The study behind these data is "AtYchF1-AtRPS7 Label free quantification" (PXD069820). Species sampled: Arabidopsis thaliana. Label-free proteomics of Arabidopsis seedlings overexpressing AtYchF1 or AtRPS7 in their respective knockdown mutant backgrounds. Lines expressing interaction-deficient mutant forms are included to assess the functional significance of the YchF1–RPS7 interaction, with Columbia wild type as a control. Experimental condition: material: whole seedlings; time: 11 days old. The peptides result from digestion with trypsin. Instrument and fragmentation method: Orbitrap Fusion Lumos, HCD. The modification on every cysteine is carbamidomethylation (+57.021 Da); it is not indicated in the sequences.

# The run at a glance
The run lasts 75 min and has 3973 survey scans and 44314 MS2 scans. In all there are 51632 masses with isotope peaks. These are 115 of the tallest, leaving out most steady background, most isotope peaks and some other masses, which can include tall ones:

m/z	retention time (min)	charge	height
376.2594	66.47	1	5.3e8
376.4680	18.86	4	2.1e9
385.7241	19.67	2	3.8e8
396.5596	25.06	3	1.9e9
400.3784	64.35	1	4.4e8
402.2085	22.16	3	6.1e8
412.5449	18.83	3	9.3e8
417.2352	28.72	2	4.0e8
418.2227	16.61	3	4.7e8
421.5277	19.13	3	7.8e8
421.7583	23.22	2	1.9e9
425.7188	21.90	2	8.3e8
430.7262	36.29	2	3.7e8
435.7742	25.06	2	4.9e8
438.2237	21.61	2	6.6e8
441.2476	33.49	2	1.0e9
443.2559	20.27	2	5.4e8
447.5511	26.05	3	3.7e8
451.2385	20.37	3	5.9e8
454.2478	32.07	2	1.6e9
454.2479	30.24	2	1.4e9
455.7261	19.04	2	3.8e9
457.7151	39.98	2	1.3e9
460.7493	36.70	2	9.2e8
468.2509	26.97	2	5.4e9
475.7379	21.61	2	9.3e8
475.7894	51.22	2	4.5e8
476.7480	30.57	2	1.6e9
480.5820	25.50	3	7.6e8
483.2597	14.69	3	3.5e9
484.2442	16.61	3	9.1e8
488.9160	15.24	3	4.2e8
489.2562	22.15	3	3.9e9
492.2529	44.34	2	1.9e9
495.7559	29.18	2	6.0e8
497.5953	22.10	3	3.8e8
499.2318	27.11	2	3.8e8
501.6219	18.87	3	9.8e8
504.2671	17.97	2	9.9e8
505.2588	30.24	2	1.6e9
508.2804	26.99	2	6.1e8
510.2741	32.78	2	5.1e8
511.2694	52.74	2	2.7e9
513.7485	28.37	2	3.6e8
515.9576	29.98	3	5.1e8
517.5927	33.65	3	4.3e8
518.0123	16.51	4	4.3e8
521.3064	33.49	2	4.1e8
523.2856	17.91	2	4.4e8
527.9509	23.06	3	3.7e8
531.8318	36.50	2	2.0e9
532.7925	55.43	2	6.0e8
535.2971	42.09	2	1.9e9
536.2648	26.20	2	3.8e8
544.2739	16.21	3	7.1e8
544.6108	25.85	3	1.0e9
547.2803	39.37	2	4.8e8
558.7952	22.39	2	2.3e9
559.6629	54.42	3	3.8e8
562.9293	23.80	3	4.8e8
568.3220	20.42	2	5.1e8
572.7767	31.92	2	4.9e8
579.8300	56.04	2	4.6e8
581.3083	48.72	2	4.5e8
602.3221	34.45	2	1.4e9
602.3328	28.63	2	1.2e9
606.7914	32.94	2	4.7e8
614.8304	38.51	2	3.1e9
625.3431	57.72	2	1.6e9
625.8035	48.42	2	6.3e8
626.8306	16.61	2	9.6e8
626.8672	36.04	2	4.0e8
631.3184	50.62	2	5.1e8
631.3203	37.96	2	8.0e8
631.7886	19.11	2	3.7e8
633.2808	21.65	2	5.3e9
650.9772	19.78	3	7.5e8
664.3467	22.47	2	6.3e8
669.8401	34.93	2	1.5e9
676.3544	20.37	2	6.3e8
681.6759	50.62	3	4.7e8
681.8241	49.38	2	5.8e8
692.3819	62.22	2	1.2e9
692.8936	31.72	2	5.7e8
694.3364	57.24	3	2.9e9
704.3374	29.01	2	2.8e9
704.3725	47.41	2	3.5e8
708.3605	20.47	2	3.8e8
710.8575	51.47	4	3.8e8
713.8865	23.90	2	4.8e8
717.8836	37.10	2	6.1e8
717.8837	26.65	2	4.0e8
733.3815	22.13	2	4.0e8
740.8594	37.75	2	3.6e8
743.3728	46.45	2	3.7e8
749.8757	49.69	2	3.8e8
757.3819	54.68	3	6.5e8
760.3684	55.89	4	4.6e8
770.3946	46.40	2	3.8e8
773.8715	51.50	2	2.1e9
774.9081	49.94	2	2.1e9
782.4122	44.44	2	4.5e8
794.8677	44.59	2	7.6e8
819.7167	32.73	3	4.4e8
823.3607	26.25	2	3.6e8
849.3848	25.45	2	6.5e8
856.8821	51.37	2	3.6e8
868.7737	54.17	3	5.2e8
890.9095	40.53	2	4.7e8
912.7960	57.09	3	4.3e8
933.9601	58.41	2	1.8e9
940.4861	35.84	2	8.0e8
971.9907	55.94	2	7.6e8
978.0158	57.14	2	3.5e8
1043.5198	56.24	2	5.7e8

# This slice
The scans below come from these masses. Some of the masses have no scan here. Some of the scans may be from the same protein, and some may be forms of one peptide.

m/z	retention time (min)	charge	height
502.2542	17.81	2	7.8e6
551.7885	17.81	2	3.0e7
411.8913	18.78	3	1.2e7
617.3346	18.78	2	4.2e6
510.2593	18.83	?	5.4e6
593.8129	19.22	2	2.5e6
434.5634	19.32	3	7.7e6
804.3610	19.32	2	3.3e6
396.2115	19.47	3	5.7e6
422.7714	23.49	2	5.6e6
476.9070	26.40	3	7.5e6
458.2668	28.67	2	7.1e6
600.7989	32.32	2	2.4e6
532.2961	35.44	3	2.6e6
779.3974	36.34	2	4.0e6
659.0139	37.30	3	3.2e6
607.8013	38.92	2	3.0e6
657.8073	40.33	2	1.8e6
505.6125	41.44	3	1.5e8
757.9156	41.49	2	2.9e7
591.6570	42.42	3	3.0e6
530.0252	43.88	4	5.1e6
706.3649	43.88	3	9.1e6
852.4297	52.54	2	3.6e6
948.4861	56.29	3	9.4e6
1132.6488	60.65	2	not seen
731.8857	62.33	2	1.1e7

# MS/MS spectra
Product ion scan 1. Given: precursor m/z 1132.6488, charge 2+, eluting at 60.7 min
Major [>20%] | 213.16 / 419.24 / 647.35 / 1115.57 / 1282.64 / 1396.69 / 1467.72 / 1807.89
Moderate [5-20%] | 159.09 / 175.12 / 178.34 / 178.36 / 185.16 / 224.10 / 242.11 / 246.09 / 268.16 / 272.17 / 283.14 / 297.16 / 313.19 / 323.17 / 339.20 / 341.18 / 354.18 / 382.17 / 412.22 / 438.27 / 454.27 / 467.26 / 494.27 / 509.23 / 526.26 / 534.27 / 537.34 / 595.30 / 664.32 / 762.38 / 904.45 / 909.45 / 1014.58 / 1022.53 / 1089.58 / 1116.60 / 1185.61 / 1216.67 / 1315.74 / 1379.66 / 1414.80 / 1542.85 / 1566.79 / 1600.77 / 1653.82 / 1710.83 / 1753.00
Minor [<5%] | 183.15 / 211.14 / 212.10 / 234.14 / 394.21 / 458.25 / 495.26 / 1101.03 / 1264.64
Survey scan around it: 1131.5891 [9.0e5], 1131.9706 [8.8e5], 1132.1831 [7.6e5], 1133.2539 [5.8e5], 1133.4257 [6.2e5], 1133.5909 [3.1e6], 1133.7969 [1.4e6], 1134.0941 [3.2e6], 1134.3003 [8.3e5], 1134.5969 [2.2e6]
Fragment assignments: [(234.14, "y2"), (382.17, "b5-17"), (494.27, "b6-18"), (495.26, "b6-17"), (1014.58, "y10"), (1216.67, "y12"), (1315.74, "y13"), (1414.80, "y14"), (1542.85, "y16"), (1753.00, "y18")]
Best hit: GIGNGLPLGAVVTTPEIASVLASK
Match probability: 0.90

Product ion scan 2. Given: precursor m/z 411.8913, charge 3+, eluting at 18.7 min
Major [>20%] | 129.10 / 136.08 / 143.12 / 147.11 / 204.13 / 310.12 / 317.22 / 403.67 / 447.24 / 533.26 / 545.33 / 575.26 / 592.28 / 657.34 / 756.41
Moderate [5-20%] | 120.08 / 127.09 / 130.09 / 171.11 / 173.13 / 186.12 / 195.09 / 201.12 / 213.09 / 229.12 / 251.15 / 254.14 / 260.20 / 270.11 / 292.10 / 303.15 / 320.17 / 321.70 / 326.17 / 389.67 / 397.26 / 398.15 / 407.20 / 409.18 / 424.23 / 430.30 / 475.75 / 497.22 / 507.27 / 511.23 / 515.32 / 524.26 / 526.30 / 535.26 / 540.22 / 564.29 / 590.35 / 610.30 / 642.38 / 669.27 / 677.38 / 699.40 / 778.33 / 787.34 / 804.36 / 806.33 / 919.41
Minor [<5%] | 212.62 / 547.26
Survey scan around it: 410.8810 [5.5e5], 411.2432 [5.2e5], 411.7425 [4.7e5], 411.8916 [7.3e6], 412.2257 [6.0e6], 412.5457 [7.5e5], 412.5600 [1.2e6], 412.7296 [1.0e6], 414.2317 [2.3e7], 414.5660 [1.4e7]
Fragment assignments: [(129.10, "y1-18"), (130.09, "y1-17"), (136.08, "imm Y"), (147.11, "y1"), (186.12, "y2-18"), (204.13, "y2"), (270.11, "internal GPD"), (303.15, "b2-17"), (317.22, "y3"), (320.17, "b2"), (321.70, "y6(2+)"), (326.17, "internal PDL"), (407.20, "b3"), (430.30, "y4"), (507.27, "a4"), (535.26, "b4"), (545.33, "y5"), (564.29, "a5"), (575.26, "b5-17"), (592.28, "b5"), (642.38, "y6"), (699.40, "y7"), (787.34, "b7-17"), (804.36, "b7")]
Best hit: YRSQGPDLLGK
Match probability: 0.99
Likely co-fragmented peptide: GLDGHVMEHLK (3+, m/z 412.55): b2 171.11, y2 260.20, y3 397.26, y4 526.30, y5 657.34, y6 756.41

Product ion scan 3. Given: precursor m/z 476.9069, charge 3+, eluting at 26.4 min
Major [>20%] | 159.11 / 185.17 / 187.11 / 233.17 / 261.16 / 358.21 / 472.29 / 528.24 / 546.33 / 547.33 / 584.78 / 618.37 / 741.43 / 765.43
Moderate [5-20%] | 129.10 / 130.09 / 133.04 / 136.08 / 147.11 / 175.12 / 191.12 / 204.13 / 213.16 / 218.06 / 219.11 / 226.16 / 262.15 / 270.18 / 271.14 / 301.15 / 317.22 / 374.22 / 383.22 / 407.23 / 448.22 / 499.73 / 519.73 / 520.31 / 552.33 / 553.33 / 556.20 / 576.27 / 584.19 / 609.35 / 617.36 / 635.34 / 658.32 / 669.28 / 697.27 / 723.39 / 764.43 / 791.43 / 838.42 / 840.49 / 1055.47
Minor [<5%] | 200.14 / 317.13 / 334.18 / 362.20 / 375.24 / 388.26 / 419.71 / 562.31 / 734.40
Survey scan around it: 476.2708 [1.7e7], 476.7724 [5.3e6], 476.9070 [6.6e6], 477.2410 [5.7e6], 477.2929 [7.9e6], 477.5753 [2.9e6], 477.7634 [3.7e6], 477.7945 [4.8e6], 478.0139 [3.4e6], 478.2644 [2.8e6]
Fragment assignments: [(133.04, "imm C(cam)"), (175.12, "y1"), (233.17, "a2"), (261.16, "b2"), (262.15, "y2"), (358.21, "y3-17"), (362.20, "y6(2+)"), (375.24, "y3"), (419.71, "y7(2+)"), (472.29, "y4"), (499.73, "y8(2+)"), (519.73, "y9-17(2+)"), (528.24, "y9(2+)"), (576.27, "y10-17(2+)"), (584.78, "y10(2+)"), (609.35, "y5"), (658.32, "y11(2+)"), (723.39, "y6"), (838.42, "y7"), (1055.47, "y9")]
Best hit: IFLGCDNHPLSR
Match probability: 0.99
Likely co-fragmented peptide: SVFASAAIGK (2+, m/z 475.77): y1 147.11, b2 187.11, y2 204.13, y3 317.22, b3 334.18, y4 388.26, y6 546.33, y7 617.36, y8 764.43

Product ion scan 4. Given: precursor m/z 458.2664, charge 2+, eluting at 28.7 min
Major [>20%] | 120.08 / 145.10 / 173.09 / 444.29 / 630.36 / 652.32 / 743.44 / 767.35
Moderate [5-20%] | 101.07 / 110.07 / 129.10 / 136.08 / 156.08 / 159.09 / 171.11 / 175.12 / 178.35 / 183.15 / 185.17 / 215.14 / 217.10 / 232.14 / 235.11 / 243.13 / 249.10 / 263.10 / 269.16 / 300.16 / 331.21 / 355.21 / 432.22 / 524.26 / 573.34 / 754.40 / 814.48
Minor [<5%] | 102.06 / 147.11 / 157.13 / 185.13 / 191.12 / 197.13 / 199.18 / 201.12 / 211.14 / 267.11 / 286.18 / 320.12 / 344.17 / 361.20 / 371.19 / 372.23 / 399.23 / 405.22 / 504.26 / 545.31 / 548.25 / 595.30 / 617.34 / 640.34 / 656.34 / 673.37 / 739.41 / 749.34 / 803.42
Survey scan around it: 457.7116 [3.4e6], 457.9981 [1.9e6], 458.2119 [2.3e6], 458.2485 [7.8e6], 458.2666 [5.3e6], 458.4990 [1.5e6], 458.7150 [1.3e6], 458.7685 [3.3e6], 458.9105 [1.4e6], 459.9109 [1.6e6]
Fragment assignments: [(102.06, "imm E"), (145.10, "a2"), (157.13, "internal AL-28"), (171.11, "internal LG"), (173.09, "b2"), (175.12, "y1"), (185.13, "internal AL"), (215.14, "internal EI-28"), (232.14, "y2"), (243.13, "internal EI"), (286.18, "b3"), (300.16, "internal LGE"), (331.21, "y3"), (371.19, "internal ALGE"), (372.23, "y7(2+)"), (399.23, "y8-17(2+)"), (444.29, "y4"), (573.34, "y5"), (630.36, "y6"), (743.44, "y7"), (814.48, "y8")]
Best hit: TALGEIVGR
Match probability: 0.99

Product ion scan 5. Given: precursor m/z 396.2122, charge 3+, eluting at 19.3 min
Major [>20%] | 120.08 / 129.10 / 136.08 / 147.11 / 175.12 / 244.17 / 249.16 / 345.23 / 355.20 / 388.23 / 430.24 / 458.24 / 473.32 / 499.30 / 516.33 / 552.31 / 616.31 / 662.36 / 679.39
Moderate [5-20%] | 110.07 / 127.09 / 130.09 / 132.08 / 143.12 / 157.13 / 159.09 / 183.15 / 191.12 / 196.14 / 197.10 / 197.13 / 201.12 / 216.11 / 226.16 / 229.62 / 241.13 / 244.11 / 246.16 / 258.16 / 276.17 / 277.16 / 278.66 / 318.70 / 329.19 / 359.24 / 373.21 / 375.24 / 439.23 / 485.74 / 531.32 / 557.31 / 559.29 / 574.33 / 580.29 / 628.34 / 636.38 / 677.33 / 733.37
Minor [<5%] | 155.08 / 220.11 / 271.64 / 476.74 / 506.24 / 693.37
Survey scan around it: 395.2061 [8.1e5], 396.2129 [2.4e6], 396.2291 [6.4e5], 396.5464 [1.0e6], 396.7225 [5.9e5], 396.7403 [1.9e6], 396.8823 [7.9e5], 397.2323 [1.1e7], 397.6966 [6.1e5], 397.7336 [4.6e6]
Fragment assignments: [(129.10, "y1-18"), (130.09, "y1-17"), (147.11, "y1"), (159.09, "imm W"), (226.16, "y2-18"), (229.62, "b4(2+)"), (241.13, "b2-17"), (244.17, "y2"), (258.16, "b2"), (271.64, "y4-17(2+)"), (277.16, "b5-18(2+)"), (329.19, "b3"), (355.20, "y3-18"), (373.21, "y3"), (430.24, "a4"), (458.24, "b4"), (559.29, "y4"), (616.31, "y5"), (628.34, "b6")]
Best hit: TRAEIGWEPK
Match probability: 0.99

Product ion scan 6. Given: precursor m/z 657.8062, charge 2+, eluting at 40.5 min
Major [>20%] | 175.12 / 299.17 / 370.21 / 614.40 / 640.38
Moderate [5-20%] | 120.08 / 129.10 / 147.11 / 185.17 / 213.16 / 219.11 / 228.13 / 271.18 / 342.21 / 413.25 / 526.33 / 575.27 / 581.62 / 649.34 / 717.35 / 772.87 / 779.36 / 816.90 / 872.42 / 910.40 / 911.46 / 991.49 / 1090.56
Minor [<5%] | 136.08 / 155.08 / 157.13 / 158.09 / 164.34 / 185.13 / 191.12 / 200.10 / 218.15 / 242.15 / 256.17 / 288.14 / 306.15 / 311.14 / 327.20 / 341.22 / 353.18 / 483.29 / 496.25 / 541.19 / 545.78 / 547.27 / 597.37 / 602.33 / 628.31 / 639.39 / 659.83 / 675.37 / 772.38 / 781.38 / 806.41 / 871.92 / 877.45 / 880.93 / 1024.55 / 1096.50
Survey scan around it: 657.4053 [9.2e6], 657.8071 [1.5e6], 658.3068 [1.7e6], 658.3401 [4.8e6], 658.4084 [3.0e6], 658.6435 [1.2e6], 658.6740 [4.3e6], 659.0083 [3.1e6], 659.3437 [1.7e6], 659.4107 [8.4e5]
Fragment assignments: [(120.08, "imm F"), (129.10, "y1-18"), (147.11, "y1"), (191.12, "a2"), (219.11, "b2"), (288.14, "b3-18"), (306.15, "b3"), (575.27, "y5"), (779.36, "y7"), (910.40, "y8"), (1096.50, "y10")]
Best hit: FASVMGFPSDEK
Match probability: 0.80
Runners-up: none of these - 0.20

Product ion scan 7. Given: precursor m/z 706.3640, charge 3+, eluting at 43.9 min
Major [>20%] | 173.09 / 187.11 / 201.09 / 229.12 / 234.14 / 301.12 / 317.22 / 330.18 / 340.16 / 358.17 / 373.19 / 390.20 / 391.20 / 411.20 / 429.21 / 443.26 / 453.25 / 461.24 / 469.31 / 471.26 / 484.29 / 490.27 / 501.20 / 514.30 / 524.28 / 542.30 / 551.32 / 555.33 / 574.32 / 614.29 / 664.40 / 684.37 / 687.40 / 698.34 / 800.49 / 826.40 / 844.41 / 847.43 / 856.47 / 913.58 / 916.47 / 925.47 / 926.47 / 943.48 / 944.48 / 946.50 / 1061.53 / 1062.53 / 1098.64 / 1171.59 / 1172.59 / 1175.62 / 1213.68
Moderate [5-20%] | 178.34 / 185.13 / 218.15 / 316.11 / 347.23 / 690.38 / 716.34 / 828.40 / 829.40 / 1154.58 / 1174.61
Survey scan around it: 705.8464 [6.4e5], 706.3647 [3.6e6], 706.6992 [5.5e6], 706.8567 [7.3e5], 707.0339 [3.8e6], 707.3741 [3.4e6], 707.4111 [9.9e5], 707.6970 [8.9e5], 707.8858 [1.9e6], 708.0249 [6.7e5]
Fragment assignments: [(234.14, "y2"), (347.23, "y3"), (484.29, "y4"), (555.33, "y5"), (684.37, "y6"), (698.34, "b6-18"), (826.40, "b8-18"), (844.41, "b8"), (847.43, "y7"), (925.47, "b9-18"), (926.47, "b9-18 M+1"), (943.48, "b9"), (944.48, "b9 M+1"), (946.50, "y8"), (1061.53, "y9"), (1171.59, "b11"), (1174.61, "y10"), (1175.62, "y10 M+1")]
Best hit: ESEEKLAGVLDVYEAHLSK
Match probability: 0.99

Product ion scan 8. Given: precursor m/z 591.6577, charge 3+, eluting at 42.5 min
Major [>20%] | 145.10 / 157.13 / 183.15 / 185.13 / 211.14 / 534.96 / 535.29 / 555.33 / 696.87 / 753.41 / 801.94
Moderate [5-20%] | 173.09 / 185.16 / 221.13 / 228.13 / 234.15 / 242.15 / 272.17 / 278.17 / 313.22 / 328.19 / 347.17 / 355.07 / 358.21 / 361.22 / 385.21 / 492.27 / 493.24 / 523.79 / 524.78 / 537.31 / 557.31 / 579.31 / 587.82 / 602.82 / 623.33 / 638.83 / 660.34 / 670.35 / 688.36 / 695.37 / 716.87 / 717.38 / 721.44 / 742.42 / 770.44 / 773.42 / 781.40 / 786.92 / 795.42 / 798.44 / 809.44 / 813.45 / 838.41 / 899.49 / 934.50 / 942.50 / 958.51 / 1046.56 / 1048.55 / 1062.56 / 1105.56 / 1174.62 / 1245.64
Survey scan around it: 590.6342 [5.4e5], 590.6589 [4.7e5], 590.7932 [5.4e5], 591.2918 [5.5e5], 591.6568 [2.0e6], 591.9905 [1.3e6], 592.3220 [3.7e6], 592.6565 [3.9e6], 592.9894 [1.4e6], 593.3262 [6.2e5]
Fragment assignments: [(157.13, "a2"), (185.13, "b2"), (234.15, "y2"), (242.15, "b3"), (492.27, "y4"), (602.82, "y10(2+)"), (660.34, "y11(2+)"), (716.87, "y12(2+)"), (717.38, "y12(2+) M+1"), (742.42, "y6"), (813.45, "y7"), (942.50, "y8"), (1105.56, "y9")]
Best hit: LAGVLDVYEAHLSK(carb)SK
Match probability: 0.35
Runners-up: none of these - 0.65

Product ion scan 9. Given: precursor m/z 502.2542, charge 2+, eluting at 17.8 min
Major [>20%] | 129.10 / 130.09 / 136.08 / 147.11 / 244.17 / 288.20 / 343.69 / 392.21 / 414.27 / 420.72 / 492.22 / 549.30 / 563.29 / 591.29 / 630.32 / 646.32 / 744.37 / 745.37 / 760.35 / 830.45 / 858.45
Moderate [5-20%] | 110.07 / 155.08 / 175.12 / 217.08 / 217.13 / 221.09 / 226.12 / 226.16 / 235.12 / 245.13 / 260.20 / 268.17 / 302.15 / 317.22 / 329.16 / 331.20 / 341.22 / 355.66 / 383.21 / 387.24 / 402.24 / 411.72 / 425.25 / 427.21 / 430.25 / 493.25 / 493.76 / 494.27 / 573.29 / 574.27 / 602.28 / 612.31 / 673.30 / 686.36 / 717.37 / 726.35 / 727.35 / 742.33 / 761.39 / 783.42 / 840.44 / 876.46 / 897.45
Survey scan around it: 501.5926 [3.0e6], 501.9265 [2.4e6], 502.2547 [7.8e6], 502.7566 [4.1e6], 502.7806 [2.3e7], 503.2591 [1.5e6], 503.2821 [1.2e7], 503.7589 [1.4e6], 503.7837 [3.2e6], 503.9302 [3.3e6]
Fragment assignments: [(110.07, "imm H"), (129.10, "y1-18"), (130.09, "y1-17"), (136.08, "imm Y"), (147.11, "y1"), (221.09, "b2"), (226.16, "y2-18"), (244.17, "y2"), (331.20, "y3"), (343.69, "y6(2+)"), (383.21, "y7-18(2+)"), (392.21, "y7(2+)"), (402.24, "y4"), (411.72, "y8-18(2+)"), (420.72, "y8(2+)"), (493.25, "parent-18(2+)"), (549.30, "y5"), (602.28, "b5"), (686.36, "y6"), (742.33, "b7-18"), (760.35, "b7"), (783.42, "y7"), (840.44, "y8")]
Best hit: YGPHFASPK
Match probability: 0.99

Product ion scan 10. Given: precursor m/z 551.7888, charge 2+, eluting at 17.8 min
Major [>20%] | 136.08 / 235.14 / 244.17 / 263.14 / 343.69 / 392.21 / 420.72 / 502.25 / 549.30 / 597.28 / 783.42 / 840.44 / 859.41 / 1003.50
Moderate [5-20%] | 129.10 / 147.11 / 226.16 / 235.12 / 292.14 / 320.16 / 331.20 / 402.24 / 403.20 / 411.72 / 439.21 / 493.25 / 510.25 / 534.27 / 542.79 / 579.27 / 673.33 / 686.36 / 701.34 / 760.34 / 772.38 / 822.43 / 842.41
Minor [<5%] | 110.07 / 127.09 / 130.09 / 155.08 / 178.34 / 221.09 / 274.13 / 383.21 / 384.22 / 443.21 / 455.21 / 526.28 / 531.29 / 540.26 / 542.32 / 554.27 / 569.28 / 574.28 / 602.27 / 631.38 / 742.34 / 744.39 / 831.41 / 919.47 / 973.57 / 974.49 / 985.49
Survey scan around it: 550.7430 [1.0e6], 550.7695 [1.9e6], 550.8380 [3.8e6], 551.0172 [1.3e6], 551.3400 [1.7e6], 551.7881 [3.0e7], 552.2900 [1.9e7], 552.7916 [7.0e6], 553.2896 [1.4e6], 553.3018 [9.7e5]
Compared with scan 9, the neutral mass is about 99.07 Da heavier. The two peak together, so the shorter may have broken off the longer in the ion source. Recurring here: scan 9's y4, y5, y6, y6(2+), y7, y7(2+), y8 and y8(2+). Moved by the same mass: scan 9's b2 to 320.16 (b3 here), b5 to 701.34 (b6 here), b7 to 859.41 (b8 here).
Fragment assignments: [(110.07, "imm H"), (127.09, "internal GP-28"), (129.10, "y1-18"), (130.09, "y1-17"), (136.08, "imm Y"), (147.11, "y1"), (155.08, "internal GP"), (221.09, "internal YG"), (226.16, "y2-18"), (235.12, "internal PH"), (235.14, "a2"), (244.17, "y2"), (263.14, "b2"), (292.14, "internal GPH"), (320.16, "b3"), (331.20, "y3"), (343.69, "y6(2+)"), (383.21, "y7-18(2+)"), (384.22, "y4-18"), (392.21, "y7(2+)"), (402.24, "y4"), (411.72, "y8-18(2+)"), (420.72, "y8(2+)"), (439.21, "internal GPHF"), (443.21, "internal HFAS"), (455.21, "internal YGPH"), (493.25, "y9-18(2+)"), (502.25, "y9(2+)"), (526.28, "a5"), (531.29, "y5-18"), (540.26, "internal PHFAS"), (542.79, "parent-18(2+)"), (549.30, "y5"), (554.27, "b5"), (686.36, "y6"), (701.34, "b6"), (744.39, "a7"), (772.38, "b7"), (783.42, "y7"), (822.43, "y8-18"), (831.41, "a8"), (840.44, "y8"), (859.41, "b8"), (985.49, "y9-18"), (1003.50, "y9")]
Best hit: VYGPHFASPK
Match probability: 0.99

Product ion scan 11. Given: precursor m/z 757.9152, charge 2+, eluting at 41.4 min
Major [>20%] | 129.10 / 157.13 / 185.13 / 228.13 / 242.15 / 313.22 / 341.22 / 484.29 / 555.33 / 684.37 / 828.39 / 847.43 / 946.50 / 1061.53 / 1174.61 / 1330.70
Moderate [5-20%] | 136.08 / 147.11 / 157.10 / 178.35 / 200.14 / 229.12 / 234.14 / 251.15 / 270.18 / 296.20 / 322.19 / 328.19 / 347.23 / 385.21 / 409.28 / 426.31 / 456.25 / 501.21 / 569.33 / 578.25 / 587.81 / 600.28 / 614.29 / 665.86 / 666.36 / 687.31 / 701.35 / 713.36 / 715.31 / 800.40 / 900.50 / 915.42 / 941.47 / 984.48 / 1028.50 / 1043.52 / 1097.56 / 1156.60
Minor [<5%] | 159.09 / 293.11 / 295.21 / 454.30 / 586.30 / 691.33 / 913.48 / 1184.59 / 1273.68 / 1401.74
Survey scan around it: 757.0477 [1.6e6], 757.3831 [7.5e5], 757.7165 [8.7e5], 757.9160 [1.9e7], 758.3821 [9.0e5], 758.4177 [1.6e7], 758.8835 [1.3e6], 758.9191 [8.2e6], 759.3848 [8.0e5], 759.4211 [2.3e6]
Compared with scan 7, the neutral mass is about 602.25 Da lighter. Recurring here: scan 7's y3, y4, y5, y6, y7, y8, y9 and y10. Moved by the same mass: that scan's b8 to 242.15 (b3 here), b9 to 341.22 (b4 here), b11 to 569.33 (b6 here).
Fragment assignments: [(129.10, "y1-18"), (136.08, "imm Y"), (147.11, "y1"), (157.10, "internal GV"), (157.13, "a2"), (185.13, "b2"), (228.13, "internal AGV"), (229.12, "internal LD"), (234.14, "y2"), (242.15, "b3"), (251.15, "internal HL"), (270.18, "internal GVL"), (293.11, "internal YE"), (313.22, "a4"), (322.19, "internal AHL"), (328.19, "internal VLD"), (341.22, "b4"), (347.23, "y3"), (385.21, "internal GVLD"), (426.31, "a5"), (454.30, "b5"), (484.29, "y4"), (501.21, "internal YEAH"), (555.33, "y5"), (569.33, "b6"), (587.81, "y10(2+)"), (665.86, "y12(2+)"), (666.36, "y6-18"), (684.37, "y6"), (847.43, "y7"), (946.50, "y8"), (1043.52, "y9-18"), (1061.53, "y9"), (1156.60, "y10-18"), (1174.61, "y10"), (1273.68, "y11"), (1330.70, "y12"), (1401.74, "y13")]
Best hit: LAGVLDVYEAHLSK
Match probability: 0.99

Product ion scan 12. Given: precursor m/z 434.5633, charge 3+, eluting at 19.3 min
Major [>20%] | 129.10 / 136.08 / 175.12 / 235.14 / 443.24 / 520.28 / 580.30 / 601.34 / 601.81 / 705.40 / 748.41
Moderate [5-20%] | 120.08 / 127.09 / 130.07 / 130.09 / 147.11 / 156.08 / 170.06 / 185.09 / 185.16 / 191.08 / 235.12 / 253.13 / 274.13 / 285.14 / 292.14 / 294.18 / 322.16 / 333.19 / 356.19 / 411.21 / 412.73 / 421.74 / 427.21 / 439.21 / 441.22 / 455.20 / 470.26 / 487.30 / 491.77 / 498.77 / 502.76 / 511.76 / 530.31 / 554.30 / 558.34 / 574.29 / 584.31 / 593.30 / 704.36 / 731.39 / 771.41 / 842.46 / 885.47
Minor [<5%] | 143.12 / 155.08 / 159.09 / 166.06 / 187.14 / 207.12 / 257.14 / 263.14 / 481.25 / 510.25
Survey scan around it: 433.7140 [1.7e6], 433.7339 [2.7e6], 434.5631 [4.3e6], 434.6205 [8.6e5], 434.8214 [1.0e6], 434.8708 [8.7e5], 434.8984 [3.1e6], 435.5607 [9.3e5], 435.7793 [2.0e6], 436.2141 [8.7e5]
Against scan 10, this peptide measures about 199.11 Da heavier. Shared peaks include that scan's b2. Shifted by that mass, divided by the ion's charge: scan 10's y3 to 530.31 (y4 here), y4 to 601.34 (y5 here), y5 to 748.41 (y6 here), y6 to 885.47 (y7 here), y6(2+) to 443.24 (y7(2+) here).
Fragment assignments: [(120.08, "imm F"), (127.09, "internal GP-28"), (136.08, "imm Y"), (155.08, "internal GP"), (175.12, "y1"), (185.09, "internal SP"), (207.12, "internal PH-28"), (235.12, "internal PH"), (235.14, "a2"), (257.14, "y4-17(2+)"), (263.14, "b2"), (285.14, "internal HF"), (292.14, "internal GPH"), (356.19, "internal SPK(carb)"), (439.21, "internal GPHF"), (443.24, "y7(2+)"), (455.20, "internal YGPH"), (491.77, "y8(2+)"), (511.76, "y9-17(2+)"), (520.28, "y9(2+)"), (530.31, "y4"), (584.31, "y5-17"), (593.30, "y10-17(2+)"), (601.34, "y5"), (601.81, "y10(2+)"), (731.39, "y6-17"), (748.41, "y6"), (885.47, "y7")]
Best hit: VYGPHFASPK(carb)R
Match probability: 0.70
Runners-up: none of these - 0.30

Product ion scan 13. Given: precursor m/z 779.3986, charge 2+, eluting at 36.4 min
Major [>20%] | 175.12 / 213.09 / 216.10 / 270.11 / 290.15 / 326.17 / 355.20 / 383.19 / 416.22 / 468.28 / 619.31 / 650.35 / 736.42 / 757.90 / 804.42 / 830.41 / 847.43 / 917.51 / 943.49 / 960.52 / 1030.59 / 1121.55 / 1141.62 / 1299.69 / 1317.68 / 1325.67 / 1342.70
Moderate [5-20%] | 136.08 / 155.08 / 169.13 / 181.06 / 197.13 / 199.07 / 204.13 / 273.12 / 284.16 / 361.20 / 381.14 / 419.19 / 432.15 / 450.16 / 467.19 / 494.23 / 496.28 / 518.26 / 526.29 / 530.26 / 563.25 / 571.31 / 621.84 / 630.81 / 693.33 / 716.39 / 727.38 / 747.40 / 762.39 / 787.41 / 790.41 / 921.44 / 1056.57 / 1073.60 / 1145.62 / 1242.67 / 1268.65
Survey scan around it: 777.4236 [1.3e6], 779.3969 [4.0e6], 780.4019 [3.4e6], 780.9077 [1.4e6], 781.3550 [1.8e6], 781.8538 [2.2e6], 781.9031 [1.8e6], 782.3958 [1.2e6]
Fragment assignments: no assignments
Best hit: unidentified

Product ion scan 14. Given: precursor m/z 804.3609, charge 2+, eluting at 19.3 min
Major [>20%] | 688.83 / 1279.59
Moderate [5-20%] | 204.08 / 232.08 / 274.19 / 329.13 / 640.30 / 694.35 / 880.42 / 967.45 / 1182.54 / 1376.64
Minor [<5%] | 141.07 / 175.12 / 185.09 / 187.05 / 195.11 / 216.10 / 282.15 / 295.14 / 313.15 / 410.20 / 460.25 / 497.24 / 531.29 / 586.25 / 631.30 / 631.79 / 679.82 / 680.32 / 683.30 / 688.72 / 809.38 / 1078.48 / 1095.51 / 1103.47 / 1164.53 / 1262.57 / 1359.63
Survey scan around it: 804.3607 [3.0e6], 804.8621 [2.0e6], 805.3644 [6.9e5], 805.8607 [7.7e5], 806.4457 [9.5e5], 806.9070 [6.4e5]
Fragment assignments: [(175.12, "y1"), (185.09, "internal PS"), (195.11, "internal PP"), (204.08, "a2"), (216.10, "internal SQ"), (232.08, "b2"), (274.19, "y2"), (282.15, "internal PPS"), (295.14, "internal PSQ-18"), (313.15, "internal PSQ"), (329.13, "b3"), (410.20, "internal PPSQ"), (460.25, "y4"), (497.24, "internal PPSQS"), (531.29, "y5"), (586.25, "internal PSQSAD"), (631.30, "y12-18(2+)"), (631.79, "y12-17(2+)"), (640.30, "y12(2+)"), (679.82, "y13-18(2+)"), (680.32, "y13-17(2+)"), (688.83, "y13(2+)"), (694.35, "y6"), (809.38, "y7"), (880.42, "y8"), (967.45, "y9"), (1078.48, "y10-17"), (1095.51, "y10"), (1164.53, "y11-18"), (1182.54, "y11"), (1262.57, "y12-17"), (1279.59, "y12"), (1359.63, "y13-17"), (1376.64, "y13")]
Best hit: CAPPSQSADYAGEVR
Match probability: 0.99

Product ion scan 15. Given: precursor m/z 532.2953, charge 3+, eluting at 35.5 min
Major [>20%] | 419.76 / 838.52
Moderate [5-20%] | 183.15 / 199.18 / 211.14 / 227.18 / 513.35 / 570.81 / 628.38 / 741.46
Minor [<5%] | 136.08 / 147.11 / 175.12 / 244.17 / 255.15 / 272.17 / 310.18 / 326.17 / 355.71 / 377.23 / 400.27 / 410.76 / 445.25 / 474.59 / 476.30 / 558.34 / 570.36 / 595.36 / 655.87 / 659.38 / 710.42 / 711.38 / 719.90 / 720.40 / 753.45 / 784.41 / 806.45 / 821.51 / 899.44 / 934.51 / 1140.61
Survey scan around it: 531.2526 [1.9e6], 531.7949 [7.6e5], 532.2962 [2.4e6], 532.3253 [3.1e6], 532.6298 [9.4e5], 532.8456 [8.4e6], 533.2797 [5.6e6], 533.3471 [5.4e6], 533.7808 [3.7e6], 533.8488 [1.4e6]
Fragment assignments: [(136.08, "imm Y"), (147.11, "y1"), (310.18, "y2"), (570.81, "y9(2+)"), (655.87, "y11(2+)"), (711.38, "y12-17(2+)"), (719.90, "y12(2+)"), (720.40, "y12(2+) M+1"), (1140.61, "y9")]
Best hit: (carb)-IQGIPHLRPTEYK
Match probability: 0.40
Runners-up: none of these - 0.60

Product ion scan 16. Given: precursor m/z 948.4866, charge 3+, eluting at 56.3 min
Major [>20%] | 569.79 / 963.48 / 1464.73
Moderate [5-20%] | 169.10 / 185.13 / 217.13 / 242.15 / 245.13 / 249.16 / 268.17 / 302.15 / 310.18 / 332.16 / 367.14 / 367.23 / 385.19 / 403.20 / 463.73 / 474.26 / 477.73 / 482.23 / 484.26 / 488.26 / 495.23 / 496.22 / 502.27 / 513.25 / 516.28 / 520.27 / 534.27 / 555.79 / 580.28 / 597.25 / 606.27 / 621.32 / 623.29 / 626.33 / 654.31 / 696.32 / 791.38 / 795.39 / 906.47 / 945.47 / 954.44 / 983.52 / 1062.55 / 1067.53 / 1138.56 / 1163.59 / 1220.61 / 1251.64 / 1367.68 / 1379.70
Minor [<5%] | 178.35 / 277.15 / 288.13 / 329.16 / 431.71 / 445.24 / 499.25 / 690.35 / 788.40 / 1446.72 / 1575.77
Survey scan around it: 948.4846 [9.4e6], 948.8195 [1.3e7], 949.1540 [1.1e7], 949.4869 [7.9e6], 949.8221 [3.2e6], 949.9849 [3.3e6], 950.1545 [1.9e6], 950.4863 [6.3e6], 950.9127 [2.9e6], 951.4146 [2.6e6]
Fragment assignments: [(169.10, "internal PA"), (185.13, "internal LA"), (217.13, "internal PF-28"), (242.15, "internal LQ"), (245.13, "internal PF"), (249.16, "internal YL-28"), (268.17, "internal VPA"), (277.15, "internal YL"), (302.15, "internal PFG"), (310.18, "y2"), (332.16, "internal PAY"), (367.14, "b3"), (367.23, "internal VPAV"), (403.20, "internal PFGT"), (445.24, "internal PAYL"), (477.73, "b8(2+)"), (482.23, "y4"), (495.23, "b4"), (502.27, "internal PFGTV"), (516.28, "internal PAYLA"), (534.27, "b9(2+)"), (569.79, "b10(2+)"), (597.25, "y5"), (606.27, "b5-17"), (623.29, "b5"), (626.33, "b11(2+)"), (690.35, "b12(2+)"), (696.32, "y6"), (788.40, "y15-17(2+)"), (791.38, "b7"), (795.39, "y7"), (945.47, "y9-18"), (954.44, "b8"), (963.48, "y9"), (1062.55, "y10"), (1067.53, "b9"), (1138.56, "b10"), (1163.59, "y11"), (1220.61, "y12"), (1251.64, "b11"), (1367.68, "y13"), (1379.70, "b12"), (1446.72, "y14-18"), (1464.73, "y14"), (1575.77, "y15-17")]
Best hit: (carb)-GEHKQPAYLALQPFGTVPAVVDGDYK
Match probability: 0.80
Runners-up: GEHK(carb)QPAYLALQPFGTVPAVVDGDYK - 0.05; none of these - 0.15
The fragments leave the site open.

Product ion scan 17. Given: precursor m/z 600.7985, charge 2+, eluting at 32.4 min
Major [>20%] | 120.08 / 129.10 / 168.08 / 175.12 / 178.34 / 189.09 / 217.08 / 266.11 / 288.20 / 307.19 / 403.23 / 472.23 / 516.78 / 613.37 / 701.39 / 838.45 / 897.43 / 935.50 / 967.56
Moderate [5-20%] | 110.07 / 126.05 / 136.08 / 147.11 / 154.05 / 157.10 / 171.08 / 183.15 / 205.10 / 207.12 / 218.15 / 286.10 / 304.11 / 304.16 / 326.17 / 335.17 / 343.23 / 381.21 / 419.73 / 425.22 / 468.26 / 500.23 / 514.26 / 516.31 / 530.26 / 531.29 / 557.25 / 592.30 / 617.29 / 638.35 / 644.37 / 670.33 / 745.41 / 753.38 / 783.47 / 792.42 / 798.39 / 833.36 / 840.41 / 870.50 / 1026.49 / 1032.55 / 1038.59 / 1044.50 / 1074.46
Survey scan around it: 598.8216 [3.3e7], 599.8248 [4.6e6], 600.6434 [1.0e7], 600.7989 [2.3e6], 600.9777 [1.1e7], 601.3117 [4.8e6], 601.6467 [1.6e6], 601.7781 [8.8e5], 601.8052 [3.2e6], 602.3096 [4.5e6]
Fragment assignments: [(120.08, "imm F"), (129.10, "a2"), (136.08, "imm Y"), (147.11, "y1"), (157.10, "b2"), (218.15, "y2"), (304.16, "b3"), (381.21, "y3"), (638.35, "y6"), (753.38, "y7"), (840.41, "y8"), (897.43, "y9"), (1026.49, "y10-18"), (1044.50, "y10")]
Best hit: GVFGSDGSLYAK
Match probability: 0.99

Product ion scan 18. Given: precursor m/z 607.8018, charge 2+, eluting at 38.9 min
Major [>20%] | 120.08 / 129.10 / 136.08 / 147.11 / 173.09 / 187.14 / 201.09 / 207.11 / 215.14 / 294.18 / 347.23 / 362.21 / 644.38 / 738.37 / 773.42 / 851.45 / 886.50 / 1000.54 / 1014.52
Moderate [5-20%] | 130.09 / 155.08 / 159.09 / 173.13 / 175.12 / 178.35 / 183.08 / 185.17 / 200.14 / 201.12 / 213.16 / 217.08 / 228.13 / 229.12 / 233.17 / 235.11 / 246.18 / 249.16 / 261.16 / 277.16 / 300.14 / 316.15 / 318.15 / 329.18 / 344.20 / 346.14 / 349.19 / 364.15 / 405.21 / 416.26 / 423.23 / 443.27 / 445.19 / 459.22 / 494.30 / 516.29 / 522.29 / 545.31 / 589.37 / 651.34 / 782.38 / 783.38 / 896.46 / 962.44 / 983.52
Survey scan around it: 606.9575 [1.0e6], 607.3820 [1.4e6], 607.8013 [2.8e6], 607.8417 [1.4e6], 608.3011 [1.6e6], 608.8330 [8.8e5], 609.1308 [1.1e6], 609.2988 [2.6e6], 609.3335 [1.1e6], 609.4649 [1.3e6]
Fragment assignments: [(120.08, "imm F"), (129.10, "y1-18"), (130.09, "y1-17"), (136.08, "imm Y"), (147.11, "y1"), (173.09, "a2"), (173.13, "internal LS-28"), (183.08, "b2-18"), (201.09, "b2"), (201.12, "internal LS"), (207.11, "internal AY-28"), (217.08, "internal SE"), (229.12, "internal EV"), (235.11, "internal AY"), (277.16, "y2-17"), (294.18, "y2"), (316.15, "internal SEV"), (346.14, "b3-18"), (364.15, "b3"), (405.21, "y3-18"), (423.23, "y3"), (445.19, "internal SEVE"), (459.22, "b4-18"), (522.29, "y4"), (651.34, "y5"), (738.37, "y6"), (851.45, "y7"), (1014.52, "y8")]
Best hit: EAYLSEVEFK
Match probability: 0.99

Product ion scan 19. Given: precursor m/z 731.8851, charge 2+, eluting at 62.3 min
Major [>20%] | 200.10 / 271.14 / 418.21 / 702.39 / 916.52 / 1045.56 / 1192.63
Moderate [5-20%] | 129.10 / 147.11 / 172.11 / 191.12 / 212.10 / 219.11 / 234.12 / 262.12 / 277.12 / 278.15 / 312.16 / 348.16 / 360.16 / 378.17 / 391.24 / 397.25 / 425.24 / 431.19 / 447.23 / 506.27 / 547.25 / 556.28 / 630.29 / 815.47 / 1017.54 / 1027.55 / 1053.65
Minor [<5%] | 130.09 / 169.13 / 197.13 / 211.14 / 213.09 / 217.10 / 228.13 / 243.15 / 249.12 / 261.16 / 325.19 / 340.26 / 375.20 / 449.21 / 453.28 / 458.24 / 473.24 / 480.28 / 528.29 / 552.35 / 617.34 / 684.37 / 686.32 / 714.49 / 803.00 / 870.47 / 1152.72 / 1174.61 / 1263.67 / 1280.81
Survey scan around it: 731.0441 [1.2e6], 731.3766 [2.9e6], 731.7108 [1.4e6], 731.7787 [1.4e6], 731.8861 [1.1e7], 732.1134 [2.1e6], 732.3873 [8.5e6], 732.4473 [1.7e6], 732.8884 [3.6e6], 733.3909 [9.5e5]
Fragment assignments: [(129.10, "y1-18"), (130.09, "y1-17"), (147.11, "y1"), (169.13, "internal PV-28"), (172.11, "a2"), (191.12, "internal AF-28"), (197.13, "internal PV"), (200.10, "b2"), (211.14, "internal IP"), (219.11, "internal AF"), (243.15, "a3"), (249.12, "internal FE-28"), (271.14, "b3"), (277.12, "internal FE"), (278.15, "y2"), (312.16, "internal PVD"), (348.16, "internal AFE"), (360.16, "internal DLM"), (378.17, "internal FET"), (391.24, "y3"), (418.21, "b4"), (425.24, "internal IPVD"), (449.21, "internal AFET"), (506.27, "y4"), (547.25, "b5"), (556.28, "internal PVDLM"), (630.29, "b6-18"), (684.37, "y6-18"), (702.39, "y6"), (815.47, "y7"), (916.52, "y8"), (1027.55, "y9-18"), (1045.56, "y9"), (1174.61, "y10-18"), (1192.63, "y10"), (1263.67, "y11")]
Best hit: (carb)-GVAFETIPVDLMK
Match probability: 0.90

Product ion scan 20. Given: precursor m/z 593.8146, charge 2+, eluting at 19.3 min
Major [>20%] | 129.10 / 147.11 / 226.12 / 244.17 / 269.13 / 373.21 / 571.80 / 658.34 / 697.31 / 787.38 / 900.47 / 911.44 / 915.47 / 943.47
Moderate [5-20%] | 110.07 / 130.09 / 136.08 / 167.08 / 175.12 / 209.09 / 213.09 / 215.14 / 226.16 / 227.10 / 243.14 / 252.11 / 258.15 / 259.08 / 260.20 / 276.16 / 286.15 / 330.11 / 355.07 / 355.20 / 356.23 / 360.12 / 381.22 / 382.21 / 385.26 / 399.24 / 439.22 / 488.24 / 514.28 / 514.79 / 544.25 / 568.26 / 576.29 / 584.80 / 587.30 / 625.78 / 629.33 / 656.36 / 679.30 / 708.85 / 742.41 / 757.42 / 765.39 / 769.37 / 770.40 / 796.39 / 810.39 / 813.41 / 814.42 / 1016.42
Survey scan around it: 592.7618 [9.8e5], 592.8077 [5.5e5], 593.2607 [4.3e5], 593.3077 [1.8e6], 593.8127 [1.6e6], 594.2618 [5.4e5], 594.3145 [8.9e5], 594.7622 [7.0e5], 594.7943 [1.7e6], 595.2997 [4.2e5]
Fragment assignments: [(129.10, "y1-18"), (130.09, "y1-17"), (147.11, "y1"), (258.15, "y2-18"), (269.13, "b2-17"), (276.16, "y2"), (286.15, "b2"), (355.20, "y3-18"), (373.21, "y3"), (381.22, "b3-18"), (382.21, "b3-17"), (399.24, "b3"), (488.24, "y4"), (584.80, "parent-17(2+)"), (587.30, "y5"), (658.34, "y6"), (769.37, "y7-18"), (787.38, "y7"), (796.39, "b7-17"), (813.41, "b7"), (814.42, "b7 M+1"), (900.47, "y8")]
Best hit: ERIEAVDPEK as its M+1 isotope
Match probability: 0.90

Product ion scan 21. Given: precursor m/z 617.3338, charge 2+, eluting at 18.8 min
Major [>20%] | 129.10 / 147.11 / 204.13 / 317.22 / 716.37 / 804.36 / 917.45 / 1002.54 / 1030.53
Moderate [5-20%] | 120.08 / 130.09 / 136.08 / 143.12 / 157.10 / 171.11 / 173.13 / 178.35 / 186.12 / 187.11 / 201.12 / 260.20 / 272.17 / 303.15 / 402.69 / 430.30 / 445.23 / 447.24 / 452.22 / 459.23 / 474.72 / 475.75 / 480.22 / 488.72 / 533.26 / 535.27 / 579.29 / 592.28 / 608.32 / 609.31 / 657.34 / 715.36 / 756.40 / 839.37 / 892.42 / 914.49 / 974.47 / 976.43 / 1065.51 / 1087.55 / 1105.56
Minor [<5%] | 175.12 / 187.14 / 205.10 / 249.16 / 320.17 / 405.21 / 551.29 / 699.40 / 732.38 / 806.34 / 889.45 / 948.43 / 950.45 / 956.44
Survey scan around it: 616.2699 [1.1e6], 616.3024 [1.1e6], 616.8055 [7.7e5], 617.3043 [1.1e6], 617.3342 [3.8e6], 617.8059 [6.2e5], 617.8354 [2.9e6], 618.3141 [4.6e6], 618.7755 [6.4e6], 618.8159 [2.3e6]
The same neutral mass as scan 2, at another charge and at about the same time. The peaks in common include that scan's b4, b5, b7, y1, y2, y3, y4 and y7.
Fragment assignments: [(129.10, "y1-18"), (130.09, "y1-17"), (136.08, "imm Y"), (147.11, "y1"), (186.12, "y2-18"), (187.11, "y2-17"), (204.13, "y2"), (303.15, "b2-17"), (317.22, "y3"), (320.17, "b2"), (402.69, "b7(2+)"), (430.30, "y4"), (459.23, "b8(2+)"), (535.27, "b4"), (592.28, "b5"), (608.32, "parent-18(2+)"), (699.40, "y7"), (804.36, "b7"), (889.45, "a8"), (914.49, "y9"), (917.45, "b8"), (1002.54, "a9"), (1030.53, "b9"), (1087.55, "b10")]
Best hit: YRSQGPDLLGK
Match probability: 0.99
Likely co-fragmented peptide: GLDGHVMEHLK (2+, m/z 618.31): b2 171.11, y2 260.20, b5 480.22, b6 579.29, y5 657.34, y6 756.40, b8 839.37, b9 976.43

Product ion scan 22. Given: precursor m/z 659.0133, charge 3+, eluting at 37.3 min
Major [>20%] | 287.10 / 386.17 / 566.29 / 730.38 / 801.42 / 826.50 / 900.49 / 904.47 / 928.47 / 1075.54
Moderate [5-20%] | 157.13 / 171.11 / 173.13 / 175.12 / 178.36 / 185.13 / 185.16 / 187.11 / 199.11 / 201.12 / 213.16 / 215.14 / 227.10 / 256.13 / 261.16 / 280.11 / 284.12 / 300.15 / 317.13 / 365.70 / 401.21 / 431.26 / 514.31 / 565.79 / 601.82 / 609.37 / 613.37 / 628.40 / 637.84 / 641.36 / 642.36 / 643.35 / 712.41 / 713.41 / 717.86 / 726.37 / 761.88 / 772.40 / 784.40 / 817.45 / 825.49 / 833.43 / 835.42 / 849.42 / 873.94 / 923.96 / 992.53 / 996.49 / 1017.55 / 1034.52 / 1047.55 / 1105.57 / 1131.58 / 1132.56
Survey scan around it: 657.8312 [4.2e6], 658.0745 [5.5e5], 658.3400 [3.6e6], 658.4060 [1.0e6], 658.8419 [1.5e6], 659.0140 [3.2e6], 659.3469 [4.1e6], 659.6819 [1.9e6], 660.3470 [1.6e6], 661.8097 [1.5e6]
Fragment assignments: [(365.70, "y6(2+)"), (401.21, "y7(2+)"), (514.31, "y4"), (613.37, "b6"), (643.35, "y5"), (730.38, "y6"), (784.40, "y7-17"), (801.42, "y7"), (900.49, "y8"), (923.96, "y17(2+)"), (928.47, "b9"), (1047.55, "y9"), (1075.54, "b10")]
Best hit: KTAIQAAEDFVASENRPK
Match probability: 0.90

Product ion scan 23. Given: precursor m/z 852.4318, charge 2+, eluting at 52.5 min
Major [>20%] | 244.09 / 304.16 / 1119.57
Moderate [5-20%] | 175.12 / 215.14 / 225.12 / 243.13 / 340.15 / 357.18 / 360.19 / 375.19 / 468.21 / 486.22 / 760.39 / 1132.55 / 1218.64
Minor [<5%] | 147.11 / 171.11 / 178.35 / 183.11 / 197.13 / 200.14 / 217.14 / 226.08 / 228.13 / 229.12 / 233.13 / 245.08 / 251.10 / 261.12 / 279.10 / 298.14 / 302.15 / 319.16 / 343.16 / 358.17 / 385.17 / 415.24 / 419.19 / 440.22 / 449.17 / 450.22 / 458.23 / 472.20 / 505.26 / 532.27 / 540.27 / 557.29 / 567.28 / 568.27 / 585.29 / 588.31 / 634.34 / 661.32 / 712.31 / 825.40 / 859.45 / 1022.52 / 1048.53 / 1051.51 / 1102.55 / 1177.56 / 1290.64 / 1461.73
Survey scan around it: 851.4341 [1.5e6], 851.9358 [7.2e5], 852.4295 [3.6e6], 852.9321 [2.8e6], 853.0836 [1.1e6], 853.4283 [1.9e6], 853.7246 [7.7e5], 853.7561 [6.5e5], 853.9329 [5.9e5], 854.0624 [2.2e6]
Fragment assignments: [(175.12, "y1"), (197.13, "internal VP"), (200.14, "internal QV-28"), (215.14, "a2"), (225.12, "b2-18"), (228.13, "internal QV"), (229.12, "internal LD"), (233.13, "internal PY-28"), (243.13, "b2"), (244.09, "internal DQ"), (245.08, "internal DE"), (261.12, "internal PY"), (304.16, "y2"), (340.15, "b3-18"), (343.16, "internal DQV"), (357.18, "internal LDQ"), (358.17, "b3"), (360.19, "internal VPY"), (419.19, "y3"), (440.22, "internal DQVP"), (458.23, "a4"), (468.21, "b4-18"), (486.22, "b4"), (532.27, "y4"), (557.29, "a5"), (567.28, "b5-18"), (585.29, "b5"), (588.31, "internal PYVVE"), (661.32, "y5"), (760.39, "y6"), (859.45, "y7"), (1022.52, "y8"), (1102.55, "y9-17"), (1119.57, "y9"), (1218.64, "y10"), (1461.73, "y12")]
Best hit: ELDQVPYVVELDER
Match probability: 0.99

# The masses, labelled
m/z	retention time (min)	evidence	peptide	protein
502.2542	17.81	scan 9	YGPHFASPK	GSTF9
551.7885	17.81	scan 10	VYGPHFASPK	GSTF9
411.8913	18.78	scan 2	YRSQGPDLLGK	GSTF9 (or a close relative)
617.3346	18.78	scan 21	YRSQGPDLLGK	GSTF9 (or a close relative)
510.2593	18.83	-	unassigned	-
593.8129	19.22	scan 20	ERIEAVDPEK as its M+1 isotope	MLP34
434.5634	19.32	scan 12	VYGPHFASPK(carb)R (uncertain)	GSTF9, if the peptide is right
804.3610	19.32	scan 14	CAPPSQSADYAGEVR	NAD(P)-binding Rossmann-fold superfamily protein (Q8VZB1)
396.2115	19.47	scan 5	TRAEIGWEPK	NAD(P)-binding Rossmann-fold superfamily protein (Q8VZB1)
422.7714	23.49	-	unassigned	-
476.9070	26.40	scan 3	IFLGCDNHPLSR	NAD(P)-binding Rossmann-fold superfamily protein (Q8VZB1)
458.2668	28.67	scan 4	TALGEIVGR	GRXC4
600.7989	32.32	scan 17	GVFGSDGSLYAK	AGT2
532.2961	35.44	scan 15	(carb)-IQGIPHLRPTEYK (only a guess)	RPL34B, if the peptide is right
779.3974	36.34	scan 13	unassigned	-
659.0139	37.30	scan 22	KTAIQAAEDFVASENRPK	VLN3
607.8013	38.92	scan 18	EAYLSEVEFK	VLN3
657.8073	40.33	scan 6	FASVMGFPSDEK (uncertain)	GSTF9, if the peptide is right
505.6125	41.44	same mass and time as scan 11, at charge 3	LAGVLDVYEAHLSK	GSTF9
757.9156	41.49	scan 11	LAGVLDVYEAHLSK	GSTF9
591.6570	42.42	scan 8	LAGVLDVYEAHLSK(carb)SK (only a guess)	GSTF9, if the peptide is right
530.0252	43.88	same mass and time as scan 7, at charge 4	ESEEKLAGVLDVYEAHLSK	GSTF9
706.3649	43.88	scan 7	ESEEKLAGVLDVYEAHLSK	GSTF9
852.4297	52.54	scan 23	ELDQVPYVVELDER	GRXC4
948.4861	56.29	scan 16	(carb)-GEHKQPAYLALQPFGTVPAVVDGDYK (site uncertain)	GSTF9
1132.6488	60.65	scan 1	GIGNGLPLGAVVTTPEIASVLASK	AGT2
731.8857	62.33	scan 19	(carb)-GVAFETIPVDLMK	GSTF9

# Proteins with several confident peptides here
- Scans 1 and 17: 2 peptides of Alanine--glyoxylate aminotransferase 2 homolog 1, mitochondrial (AGT2, Q940M2). These scans cover residues 226-237 and 321-344 of its 476 residues.
- Scans 2, 7, 9, 10, 11, 16, 19 and 21: 7 peptides of Glutathione S-transferase F9 (GSTF9, O80852). These scans cover residues 5-14, 24-62, 77-87 and 134-152 of its 215 residues. 1 of the peptides could also come from a close relative. Scans 6, 8 and 12 may belong here too.
- Scans 3, 5 and 14: 3 peptides of NAD(P)-binding Rossmann-fold superfamily protein (EMB2799, Q8VZB1). These scans cover residues 153-167, 283-294 and 330-339 of its 351 residues.
- Scans 4 and 23: 2 peptides of Glutaredoxin-C4 (GRXC4, Q8LFQ6). These scans cover residues 64-77 and 85-93 of its 135 residues.
- Scans 18 and 22: 2 peptides of Villin-3 (VLN3, O81645). These scans cover residues 304-321 and 928-937 of its 965 residues.